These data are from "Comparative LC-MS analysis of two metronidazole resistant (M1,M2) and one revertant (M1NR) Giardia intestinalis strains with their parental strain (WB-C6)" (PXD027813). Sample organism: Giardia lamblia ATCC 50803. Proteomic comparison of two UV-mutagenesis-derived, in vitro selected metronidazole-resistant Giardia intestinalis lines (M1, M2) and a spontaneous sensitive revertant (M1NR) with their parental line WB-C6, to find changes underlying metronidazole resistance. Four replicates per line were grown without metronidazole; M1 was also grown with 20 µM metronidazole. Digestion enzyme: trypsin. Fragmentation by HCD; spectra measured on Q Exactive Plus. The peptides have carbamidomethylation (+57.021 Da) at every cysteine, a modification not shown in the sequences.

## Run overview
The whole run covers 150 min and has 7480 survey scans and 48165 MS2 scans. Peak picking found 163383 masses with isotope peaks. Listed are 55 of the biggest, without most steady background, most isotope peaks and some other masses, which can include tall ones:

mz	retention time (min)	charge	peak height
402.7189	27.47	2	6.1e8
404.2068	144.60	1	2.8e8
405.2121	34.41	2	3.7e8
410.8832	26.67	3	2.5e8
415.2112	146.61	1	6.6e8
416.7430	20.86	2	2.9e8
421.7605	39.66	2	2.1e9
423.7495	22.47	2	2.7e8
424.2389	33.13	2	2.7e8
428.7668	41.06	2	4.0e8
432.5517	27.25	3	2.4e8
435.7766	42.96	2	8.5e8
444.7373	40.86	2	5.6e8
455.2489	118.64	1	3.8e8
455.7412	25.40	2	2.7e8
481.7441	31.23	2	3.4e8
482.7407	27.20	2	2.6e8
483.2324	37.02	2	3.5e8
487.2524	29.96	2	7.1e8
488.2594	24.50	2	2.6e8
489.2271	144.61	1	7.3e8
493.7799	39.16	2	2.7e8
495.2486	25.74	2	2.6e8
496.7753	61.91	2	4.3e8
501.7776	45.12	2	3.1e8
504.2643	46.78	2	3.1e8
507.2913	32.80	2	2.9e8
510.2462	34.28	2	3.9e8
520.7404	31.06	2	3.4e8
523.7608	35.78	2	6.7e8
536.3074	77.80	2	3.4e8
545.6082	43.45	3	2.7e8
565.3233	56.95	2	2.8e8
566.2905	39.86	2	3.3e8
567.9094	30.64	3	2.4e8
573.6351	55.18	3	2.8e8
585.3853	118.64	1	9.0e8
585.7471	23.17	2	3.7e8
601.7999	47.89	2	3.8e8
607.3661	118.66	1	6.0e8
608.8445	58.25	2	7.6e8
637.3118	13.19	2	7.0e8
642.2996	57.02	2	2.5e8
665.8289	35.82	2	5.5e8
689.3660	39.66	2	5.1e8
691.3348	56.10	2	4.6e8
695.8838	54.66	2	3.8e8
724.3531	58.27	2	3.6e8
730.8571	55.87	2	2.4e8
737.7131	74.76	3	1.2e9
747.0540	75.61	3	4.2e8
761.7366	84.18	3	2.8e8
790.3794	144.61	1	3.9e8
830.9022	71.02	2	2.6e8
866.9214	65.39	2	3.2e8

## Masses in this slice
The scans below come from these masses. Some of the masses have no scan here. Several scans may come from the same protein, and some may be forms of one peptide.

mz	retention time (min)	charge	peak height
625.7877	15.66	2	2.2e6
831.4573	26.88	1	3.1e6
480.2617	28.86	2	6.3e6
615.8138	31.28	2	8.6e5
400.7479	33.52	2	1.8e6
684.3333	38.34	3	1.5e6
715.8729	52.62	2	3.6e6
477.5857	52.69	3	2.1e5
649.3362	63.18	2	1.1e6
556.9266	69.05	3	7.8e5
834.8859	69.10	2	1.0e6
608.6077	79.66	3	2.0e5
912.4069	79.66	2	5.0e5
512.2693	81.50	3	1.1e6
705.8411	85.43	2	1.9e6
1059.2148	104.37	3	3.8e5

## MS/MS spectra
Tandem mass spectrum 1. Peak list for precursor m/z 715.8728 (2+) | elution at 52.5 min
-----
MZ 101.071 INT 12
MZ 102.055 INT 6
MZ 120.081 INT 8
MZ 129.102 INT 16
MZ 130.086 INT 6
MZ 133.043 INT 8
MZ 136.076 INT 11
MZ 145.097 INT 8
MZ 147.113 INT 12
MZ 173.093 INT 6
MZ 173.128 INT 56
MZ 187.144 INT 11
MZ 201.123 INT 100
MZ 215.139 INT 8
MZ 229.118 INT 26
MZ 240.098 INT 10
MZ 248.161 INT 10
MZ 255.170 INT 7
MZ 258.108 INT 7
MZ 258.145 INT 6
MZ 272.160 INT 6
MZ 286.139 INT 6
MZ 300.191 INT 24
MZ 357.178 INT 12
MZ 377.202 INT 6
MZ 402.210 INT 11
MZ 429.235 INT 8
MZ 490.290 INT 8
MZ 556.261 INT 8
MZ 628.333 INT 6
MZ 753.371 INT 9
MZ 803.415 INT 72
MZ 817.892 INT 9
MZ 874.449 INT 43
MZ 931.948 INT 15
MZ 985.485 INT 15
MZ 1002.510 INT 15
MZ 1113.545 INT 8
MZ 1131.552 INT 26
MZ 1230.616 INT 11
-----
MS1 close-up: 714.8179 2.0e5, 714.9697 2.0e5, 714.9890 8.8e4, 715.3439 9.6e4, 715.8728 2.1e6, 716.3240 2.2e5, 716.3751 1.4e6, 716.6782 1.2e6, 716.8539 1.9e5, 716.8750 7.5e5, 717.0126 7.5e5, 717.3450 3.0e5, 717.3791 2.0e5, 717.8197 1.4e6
Fragment annotation: 147.113 y1; 248.161 y2; 377.202 y3; 490.290 y4; 803.415 y7; 402.210 y7++; 874.449 y8; 1002.510 y9; 1131.552 y10; 1230.616 y11; 201.123 b2; 300.191 b3; 429.235 b4; 628.333 b6; 129.102 y1-H2O; 130.086 y1-NH3; 985.485 y9-NH3; 1113.545 y10-H2O; 173.128 a2; 229.118 int(VE); 240.098 int(EQ-H2O); 258.108 int(EQ); 357.178 int(VEQ); 556.261 int(PSELE); 101.071 Q immonium; 102.055 E immonium
Candidate: SLVEQAPSELETK
Assignment confidence: firm, 99%

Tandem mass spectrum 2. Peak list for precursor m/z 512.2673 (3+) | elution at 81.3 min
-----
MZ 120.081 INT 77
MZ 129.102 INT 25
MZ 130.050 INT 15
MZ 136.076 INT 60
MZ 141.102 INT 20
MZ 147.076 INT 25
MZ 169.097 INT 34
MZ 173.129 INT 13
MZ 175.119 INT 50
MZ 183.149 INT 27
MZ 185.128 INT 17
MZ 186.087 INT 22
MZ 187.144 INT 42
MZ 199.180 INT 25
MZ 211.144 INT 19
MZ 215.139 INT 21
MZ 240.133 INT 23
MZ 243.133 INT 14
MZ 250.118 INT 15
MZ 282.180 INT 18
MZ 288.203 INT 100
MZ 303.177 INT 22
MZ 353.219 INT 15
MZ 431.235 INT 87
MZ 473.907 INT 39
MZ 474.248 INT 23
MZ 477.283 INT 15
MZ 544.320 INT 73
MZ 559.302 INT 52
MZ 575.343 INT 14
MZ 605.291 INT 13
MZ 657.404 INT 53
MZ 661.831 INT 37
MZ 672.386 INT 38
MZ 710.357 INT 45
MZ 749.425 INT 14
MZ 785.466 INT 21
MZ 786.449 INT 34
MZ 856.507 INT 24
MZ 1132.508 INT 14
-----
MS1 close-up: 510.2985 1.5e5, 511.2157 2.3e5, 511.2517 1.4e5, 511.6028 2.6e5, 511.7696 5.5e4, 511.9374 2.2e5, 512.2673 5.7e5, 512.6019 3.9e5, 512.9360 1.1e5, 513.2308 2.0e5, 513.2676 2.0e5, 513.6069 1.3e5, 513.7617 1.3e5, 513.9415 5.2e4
Fragment annotation: 175.119 y1; 303.177 y2; 431.235 y3; 544.320 y4; 657.404 y5; 786.449 y6; 186.087 b2; 136.076 Y immonium
Candidate: ANYESALELIQQR
Assignment confidence: firm, 99%

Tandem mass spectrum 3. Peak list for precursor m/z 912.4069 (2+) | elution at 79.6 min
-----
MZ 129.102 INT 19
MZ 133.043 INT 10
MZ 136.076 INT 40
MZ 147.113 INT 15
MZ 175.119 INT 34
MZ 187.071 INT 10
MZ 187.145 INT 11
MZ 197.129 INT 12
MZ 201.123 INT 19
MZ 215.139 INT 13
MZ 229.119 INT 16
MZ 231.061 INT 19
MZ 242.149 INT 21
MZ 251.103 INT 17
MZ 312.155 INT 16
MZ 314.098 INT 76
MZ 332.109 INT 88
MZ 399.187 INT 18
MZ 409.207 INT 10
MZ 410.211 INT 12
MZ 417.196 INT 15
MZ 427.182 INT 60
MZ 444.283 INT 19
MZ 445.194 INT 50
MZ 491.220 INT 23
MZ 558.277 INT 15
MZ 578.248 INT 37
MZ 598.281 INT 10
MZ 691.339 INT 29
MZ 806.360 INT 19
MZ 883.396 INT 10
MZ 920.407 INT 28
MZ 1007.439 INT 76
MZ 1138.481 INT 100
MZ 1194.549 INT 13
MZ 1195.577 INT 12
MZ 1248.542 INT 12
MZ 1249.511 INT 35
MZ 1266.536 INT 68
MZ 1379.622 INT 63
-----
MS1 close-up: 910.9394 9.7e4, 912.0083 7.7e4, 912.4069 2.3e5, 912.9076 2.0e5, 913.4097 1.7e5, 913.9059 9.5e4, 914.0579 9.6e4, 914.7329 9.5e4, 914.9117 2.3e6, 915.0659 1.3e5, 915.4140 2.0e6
Fragment annotation: 175.119 y1; 491.220 y4; 578.248 y5; 691.339 y6; 806.360 y7; 920.407 y8; 1007.439 y9; 1138.481 y10; 1266.536 y11; 1379.622 y12; 231.061 b2; 332.109 b3; 445.194 b4; 558.277 b5; 1249.511 y11-NH3; 314.098 b3-H2O; 427.182 b4-H2O; 417.196 a4; 187.145 int(TI-CO); 197.129 int(TI-H2O); 201.123 int(LS); 215.139 int(TI); 229.119 int(DL); 242.149 int(LQ)
Candidate: DDTILQMSNDLSSNDR
Assignment confidence: firm, 99%

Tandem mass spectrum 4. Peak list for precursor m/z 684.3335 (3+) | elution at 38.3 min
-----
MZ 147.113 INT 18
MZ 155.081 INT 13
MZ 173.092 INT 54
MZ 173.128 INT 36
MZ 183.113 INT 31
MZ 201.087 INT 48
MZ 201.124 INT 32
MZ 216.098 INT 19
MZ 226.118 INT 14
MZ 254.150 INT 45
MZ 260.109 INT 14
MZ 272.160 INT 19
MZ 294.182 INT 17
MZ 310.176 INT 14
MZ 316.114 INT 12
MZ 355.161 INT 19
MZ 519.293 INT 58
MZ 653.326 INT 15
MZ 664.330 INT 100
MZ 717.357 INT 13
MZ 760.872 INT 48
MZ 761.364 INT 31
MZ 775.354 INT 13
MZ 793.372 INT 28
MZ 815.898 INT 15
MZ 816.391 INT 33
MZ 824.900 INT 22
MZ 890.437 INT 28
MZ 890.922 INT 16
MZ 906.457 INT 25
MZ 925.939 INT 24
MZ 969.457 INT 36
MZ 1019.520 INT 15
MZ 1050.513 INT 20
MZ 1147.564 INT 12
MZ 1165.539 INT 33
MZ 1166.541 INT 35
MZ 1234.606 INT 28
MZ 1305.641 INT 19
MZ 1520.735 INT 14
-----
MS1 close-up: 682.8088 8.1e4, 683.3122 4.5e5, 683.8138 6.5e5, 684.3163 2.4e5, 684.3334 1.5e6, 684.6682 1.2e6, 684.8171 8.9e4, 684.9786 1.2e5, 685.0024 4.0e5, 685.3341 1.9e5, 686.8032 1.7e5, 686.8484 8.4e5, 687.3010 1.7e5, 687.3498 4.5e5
Fragment annotation: 147.113 y1; 294.182 y2; 519.293 y4; 1019.520 y8; 1234.606 y10; 1305.641 y11; 653.326 y11++; 717.357 y12++; 1520.735 y13; 760.872 y13++; 824.900 y14++; 925.939 y16++; 969.457 y17++; 201.124 b2; 272.160 b3; 815.898 y14-H2O++; 816.391 y14-NH3++; 183.113 b2-H2O; 254.150 b3-H2O; 173.128 a2; 216.098 int(QS); 226.118 int(PQ); 260.109 int(MQ)
Candidate: ISAMQSQASQEENKPQFK
Assignment confidence: firm, 99%

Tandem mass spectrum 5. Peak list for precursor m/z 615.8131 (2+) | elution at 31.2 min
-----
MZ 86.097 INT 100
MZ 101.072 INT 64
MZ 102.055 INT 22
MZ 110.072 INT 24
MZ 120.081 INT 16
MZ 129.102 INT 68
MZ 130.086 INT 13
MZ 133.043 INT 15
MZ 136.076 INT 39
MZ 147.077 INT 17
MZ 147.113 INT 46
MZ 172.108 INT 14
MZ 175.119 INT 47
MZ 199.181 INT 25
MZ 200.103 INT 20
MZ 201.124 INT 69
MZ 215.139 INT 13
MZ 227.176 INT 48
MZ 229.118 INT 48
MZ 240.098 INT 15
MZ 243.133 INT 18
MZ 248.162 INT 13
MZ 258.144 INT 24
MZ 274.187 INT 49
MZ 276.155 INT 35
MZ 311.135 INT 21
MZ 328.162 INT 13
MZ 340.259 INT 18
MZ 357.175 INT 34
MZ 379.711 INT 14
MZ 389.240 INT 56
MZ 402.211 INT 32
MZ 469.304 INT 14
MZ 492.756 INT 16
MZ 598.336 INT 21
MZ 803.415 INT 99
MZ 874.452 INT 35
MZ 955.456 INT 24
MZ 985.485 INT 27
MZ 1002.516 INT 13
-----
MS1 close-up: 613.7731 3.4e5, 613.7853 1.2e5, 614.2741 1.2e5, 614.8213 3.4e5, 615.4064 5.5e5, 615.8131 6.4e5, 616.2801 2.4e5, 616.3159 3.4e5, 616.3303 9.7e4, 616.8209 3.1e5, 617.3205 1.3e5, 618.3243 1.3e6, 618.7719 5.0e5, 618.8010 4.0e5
Relative to scan 1, the neutral mass is about 200.12 Da lighter. Recurring here: scan 1's y1, y2, y7, y7++, y8 and y9. Shifted by that mass: scan 1's b4 to 229.118 (b2 here).
Fragment annotation: 147.113 y1; 248.162 y2; 803.415 y7; 402.211 y7++; 874.452 y8; 1002.516 y9; 229.118 b2; 357.175 b3; 129.102 y1-H2O; 130.086 y1-NH3; 985.485 y9-NH3; 492.756 y9-H2O++; 201.124 a2; 172.108 int(QA-CO); 200.103 int(QA); 215.139 int(EL-CO); 243.133 int(EL); 86.097 L/I immonium; 101.072 Q immonium; 102.055 E immonium
Candidate: VEQAPSELETK
Assignment confidence: firm, 99%

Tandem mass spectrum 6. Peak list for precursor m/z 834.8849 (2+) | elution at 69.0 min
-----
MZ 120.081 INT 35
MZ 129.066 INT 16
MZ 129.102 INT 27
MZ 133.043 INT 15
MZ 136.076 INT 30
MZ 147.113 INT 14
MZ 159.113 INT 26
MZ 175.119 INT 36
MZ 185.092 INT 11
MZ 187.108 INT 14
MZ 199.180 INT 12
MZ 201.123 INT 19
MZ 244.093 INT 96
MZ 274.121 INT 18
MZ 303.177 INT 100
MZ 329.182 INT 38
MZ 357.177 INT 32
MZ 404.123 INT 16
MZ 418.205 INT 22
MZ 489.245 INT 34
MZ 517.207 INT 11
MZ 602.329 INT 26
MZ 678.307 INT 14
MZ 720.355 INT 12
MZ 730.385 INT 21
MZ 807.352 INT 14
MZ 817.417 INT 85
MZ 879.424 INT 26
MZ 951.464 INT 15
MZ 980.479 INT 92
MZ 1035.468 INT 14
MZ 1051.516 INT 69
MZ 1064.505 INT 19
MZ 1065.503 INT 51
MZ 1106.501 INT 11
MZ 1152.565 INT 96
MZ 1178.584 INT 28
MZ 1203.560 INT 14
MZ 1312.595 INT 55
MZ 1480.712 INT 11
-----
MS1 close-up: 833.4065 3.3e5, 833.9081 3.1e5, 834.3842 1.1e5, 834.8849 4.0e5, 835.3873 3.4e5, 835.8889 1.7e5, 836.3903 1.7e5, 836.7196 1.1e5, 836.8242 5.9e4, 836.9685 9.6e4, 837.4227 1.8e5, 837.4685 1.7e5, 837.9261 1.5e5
Fragment annotation: 175.119 y1; 303.177 y2; 418.205 y3; 489.245 y4; 602.329 y5; 730.385 y6; 817.417 y7; 980.479 y8; 1051.516 y9; 1152.565 y10; 1312.595 y11; 129.066 b2; 244.093 b3; 357.177 b4; 517.207 b5; 329.182 a4; 274.121 int(LC); 133.043 C(cam) immonium; 136.076 Y immonium
Candidate: GADLCTAYSQLADQR
Assignment confidence: firm, 99%

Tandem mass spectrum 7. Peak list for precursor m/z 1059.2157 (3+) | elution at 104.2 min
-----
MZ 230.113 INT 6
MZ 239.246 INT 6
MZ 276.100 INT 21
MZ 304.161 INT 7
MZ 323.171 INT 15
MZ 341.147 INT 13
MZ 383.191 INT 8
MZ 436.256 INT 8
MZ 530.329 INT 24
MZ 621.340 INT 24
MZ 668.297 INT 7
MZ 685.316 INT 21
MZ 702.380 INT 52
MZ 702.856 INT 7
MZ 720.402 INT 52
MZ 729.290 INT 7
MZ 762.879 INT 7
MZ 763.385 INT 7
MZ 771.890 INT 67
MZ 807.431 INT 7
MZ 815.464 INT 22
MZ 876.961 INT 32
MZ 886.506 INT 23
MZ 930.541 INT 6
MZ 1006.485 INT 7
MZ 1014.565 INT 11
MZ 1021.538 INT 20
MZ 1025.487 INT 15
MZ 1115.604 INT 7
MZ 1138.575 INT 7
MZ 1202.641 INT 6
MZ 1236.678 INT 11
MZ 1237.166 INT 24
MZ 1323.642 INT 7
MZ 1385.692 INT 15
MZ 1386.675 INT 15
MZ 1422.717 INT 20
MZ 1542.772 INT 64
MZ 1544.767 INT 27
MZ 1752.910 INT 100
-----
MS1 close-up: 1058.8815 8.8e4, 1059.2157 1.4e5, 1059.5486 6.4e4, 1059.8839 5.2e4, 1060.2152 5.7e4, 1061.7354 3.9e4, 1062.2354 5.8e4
Fragment annotation: 304.161 y2; 530.329 y4; 702.380 y6; 815.464 y7; 886.506 y8; 1014.565 y9; 1115.604 y10; 1202.641 y11; 1542.772 y14; 771.890 y14++; 1752.910 y16; 876.961 y16++; 230.113 b2; 1025.487 b10; 1138.575 b11; 1323.642 b13; 1422.717 b14; 762.879 y14-H2O++; 763.385 y14-NH3++; 383.191 b4-NH3; 685.316 b7-H2O; 323.171 int(PPQ); 341.147 int(PEN); 436.256 int(PPQI)
Candidate: QTVAESSPPQIANVPLPENSTQAIGDLLER via the M+1 peak
Assignment confidence: firm, 99%

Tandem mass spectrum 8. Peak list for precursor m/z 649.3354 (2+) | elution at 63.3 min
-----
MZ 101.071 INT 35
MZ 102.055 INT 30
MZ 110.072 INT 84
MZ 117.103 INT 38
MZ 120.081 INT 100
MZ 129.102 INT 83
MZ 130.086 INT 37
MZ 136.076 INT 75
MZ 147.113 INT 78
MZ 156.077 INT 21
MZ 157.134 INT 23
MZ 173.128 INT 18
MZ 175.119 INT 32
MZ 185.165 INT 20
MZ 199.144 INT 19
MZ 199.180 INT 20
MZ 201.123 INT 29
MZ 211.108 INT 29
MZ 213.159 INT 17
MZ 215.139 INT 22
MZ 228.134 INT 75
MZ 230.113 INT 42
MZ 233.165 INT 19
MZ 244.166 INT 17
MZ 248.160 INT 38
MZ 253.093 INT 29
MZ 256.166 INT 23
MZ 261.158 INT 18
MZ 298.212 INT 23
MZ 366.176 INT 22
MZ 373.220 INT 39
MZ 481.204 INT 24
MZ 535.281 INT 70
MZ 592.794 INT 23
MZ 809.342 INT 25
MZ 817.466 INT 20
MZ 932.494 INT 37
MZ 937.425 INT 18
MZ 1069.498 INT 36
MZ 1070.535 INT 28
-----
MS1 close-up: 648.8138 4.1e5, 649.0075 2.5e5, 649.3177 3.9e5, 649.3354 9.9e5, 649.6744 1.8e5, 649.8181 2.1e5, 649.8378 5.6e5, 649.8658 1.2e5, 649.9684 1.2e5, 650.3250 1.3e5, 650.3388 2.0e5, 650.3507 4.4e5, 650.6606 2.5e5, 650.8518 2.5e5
Fragment annotation: 147.113 y1; 248.160 y2; 817.466 y7; 932.494 y8; 535.281 y9++; 592.794 y10++; 366.176 b3; 481.204 b4; 937.425 b8; 129.102 y1-H2O; 130.086 y1-NH3; 211.108 b2-H2O; 201.123 a2; 102.055 E immonium; 110.072 H immonium
Candidate: LDHDLVDELTK
Assignment confidence: firm, 99%

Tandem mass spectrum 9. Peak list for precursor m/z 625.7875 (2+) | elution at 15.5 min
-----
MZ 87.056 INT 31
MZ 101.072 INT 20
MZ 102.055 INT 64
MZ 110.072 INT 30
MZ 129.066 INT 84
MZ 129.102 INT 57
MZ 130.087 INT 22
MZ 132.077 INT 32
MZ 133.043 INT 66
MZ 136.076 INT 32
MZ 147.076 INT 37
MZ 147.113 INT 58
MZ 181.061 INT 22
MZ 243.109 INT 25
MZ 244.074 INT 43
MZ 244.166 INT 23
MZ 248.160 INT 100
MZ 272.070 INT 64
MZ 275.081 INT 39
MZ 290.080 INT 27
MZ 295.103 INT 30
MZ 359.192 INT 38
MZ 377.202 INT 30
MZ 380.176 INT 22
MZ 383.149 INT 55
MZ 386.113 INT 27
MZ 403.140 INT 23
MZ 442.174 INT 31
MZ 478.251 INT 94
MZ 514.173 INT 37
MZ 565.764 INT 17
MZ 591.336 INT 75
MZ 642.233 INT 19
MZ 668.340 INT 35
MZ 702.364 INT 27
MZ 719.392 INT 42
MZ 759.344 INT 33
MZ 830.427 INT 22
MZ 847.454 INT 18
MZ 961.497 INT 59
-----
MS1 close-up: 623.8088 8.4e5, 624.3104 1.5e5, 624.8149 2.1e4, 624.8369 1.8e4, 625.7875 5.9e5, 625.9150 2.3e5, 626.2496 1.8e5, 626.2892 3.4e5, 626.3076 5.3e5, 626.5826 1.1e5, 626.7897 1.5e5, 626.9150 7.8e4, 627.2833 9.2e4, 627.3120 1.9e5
Fragment annotation: 147.113 y1; 248.160 y2; 377.202 y3; 478.251 y4; 591.336 y5; 719.392 y6; 847.454 y7; 961.497 y8; 290.080 b2; 129.102 y1-H2O; 130.087 y1-NH3; 359.192 y3-H2O; 702.364 y6-NH3; 830.427 y7-NH3; 272.070 b2-H2O; 386.113 b3-H2O; 514.173 b4-H2O; 642.233 b5-H2O; 102.055 a1; 243.109 int(NQ); 275.081 int(CN); 403.140 int(CNQ); 87.056 N immonium; 101.072 Q immonium; 133.043 C(cam) immonium
Candidate: ECNQQLTETK
Assignment confidence: firm, 99%

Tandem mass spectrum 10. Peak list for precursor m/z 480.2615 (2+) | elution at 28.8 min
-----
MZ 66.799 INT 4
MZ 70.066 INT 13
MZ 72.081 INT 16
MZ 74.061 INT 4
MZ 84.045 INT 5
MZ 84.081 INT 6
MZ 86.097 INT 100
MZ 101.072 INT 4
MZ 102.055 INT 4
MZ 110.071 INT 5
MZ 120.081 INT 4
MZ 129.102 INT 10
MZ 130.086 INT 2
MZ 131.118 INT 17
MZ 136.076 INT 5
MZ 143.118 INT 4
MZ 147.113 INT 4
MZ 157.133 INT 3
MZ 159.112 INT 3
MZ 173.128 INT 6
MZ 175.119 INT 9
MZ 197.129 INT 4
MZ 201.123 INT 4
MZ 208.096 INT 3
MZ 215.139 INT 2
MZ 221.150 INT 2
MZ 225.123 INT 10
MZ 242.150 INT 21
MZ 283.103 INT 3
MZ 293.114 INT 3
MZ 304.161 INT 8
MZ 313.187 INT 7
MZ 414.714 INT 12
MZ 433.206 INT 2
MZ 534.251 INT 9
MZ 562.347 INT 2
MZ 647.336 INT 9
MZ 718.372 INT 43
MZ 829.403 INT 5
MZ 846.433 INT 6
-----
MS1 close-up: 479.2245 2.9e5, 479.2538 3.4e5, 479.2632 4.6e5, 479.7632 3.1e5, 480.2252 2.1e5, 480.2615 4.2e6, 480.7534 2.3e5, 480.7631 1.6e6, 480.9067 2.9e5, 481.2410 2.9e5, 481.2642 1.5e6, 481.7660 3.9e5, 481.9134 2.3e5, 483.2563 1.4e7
Fragment annotation: 175.119 y1; 304.161 y2; 433.206 y3; 534.251 y4; 647.336 y5; 718.372 y6; 846.433 y7; 242.150 b2; 313.187 b3; 829.403 y7-NH3; 414.714 y7-H2O++; 225.123 b2-NH3; 197.129 int(LT-H2O); 215.139 int(LT); 74.061 T immonium; 84.045 E-H2O immonium; 86.097 L/I immonium; 101.072 Q immonium; 102.055 E immonium
Candidate: IQALTEER
Assignment confidence: firm, 99%

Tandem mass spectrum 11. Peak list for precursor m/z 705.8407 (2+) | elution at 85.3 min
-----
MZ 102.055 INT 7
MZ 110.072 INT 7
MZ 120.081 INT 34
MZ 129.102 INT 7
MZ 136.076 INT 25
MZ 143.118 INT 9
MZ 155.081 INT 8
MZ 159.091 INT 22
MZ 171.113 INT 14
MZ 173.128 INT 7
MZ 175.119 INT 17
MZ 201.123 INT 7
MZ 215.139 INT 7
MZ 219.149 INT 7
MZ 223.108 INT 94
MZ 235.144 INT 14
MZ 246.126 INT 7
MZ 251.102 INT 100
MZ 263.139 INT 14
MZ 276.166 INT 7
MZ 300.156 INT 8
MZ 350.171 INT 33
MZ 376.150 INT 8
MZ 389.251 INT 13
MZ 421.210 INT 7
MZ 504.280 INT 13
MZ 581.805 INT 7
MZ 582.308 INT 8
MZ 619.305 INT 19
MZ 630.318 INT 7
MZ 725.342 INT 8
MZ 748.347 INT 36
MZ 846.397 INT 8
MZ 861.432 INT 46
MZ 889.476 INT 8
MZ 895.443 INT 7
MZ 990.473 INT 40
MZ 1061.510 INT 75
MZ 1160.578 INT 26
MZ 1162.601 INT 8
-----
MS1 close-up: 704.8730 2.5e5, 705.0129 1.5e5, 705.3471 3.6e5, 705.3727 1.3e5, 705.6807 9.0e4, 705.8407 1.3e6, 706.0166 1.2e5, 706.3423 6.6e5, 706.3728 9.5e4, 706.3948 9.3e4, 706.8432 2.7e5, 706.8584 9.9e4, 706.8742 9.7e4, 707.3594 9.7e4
Fragment annotation: 175.119 y1; 276.166 y2; 389.251 y3; 504.280 y4; 619.305 y5; 748.347 y6; 861.432 y7; 990.473 y8; 1061.510 y9; 1160.578 y10; 251.102 b2; 350.171 b3; 421.210 b4; 223.108 a2; 143.118 int(VA-CO); 171.113 int(VA); 215.139 int(LT); 235.144 int(YV-CO); 263.139 int(YV); 300.156 int(VAE); 102.055 E immonium; 136.076 Y immonium
Candidate: SYVAELEDDLTR
Assignment confidence: firm, 99%

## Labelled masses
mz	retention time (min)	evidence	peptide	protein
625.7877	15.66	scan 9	ECNQQLTETK	Ankyrin repeat protein 1 (A8B619)
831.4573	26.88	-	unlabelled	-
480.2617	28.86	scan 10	IQALTEER	Ankyrin repeat protein 1 (A8B619)
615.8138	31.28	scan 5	VEQAPSELETK	Ankyrin repeat protein 1 (A8B619)
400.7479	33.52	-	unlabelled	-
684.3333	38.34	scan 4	ISAMQSQASQEENKPQFK	Ankyrin repeat protein 1 (A8B619)
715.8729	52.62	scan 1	SLVEQAPSELETK	Ankyrin repeat protein 1 (A8B619)
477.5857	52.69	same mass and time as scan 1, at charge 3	SLVEQAPSELETK	Ankyrin repeat protein 1 (A8B619)
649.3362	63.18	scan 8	LDHDLVDELTK	Ankyrin repeat protein 1 (A8B619)
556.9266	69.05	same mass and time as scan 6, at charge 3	GADLCTAYSQLADQR	Ankyrin repeat protein 1 (A8B619)
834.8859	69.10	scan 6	GADLCTAYSQLADQR	Ankyrin repeat protein 1 (A8B619)
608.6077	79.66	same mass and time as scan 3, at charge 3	DDTILQMSNDLSSNDR	Ankyrin repeat protein 1 (A8B619)
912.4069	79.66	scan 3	DDTILQMSNDLSSNDR	Ankyrin repeat protein 1 (A8B619)
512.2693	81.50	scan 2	ANYESALELIQQR	Ankyrin repeat protein 1 (A8B619)
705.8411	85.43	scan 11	SYVAELEDDLTR	Ankyrin repeat protein 1 (A8B619)
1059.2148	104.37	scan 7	QTVAESSPPQIANVPLPENSTQAIGDLLER via the M+1 peak	Ankyrin repeat protein 1 (A8B619)

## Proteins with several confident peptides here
- Scans 1, 2, 3, 4, 5, 6, 7, 8, 9, 10 and 11: 11 peptides of Ankyrin repeat protein 1 (GL50803_00103807, A8B619). These scans cover residues 14-58, 236-248, 289-299, 333-350, 383-394, 399-406, 506-534 and 550-559 of its 946 residues.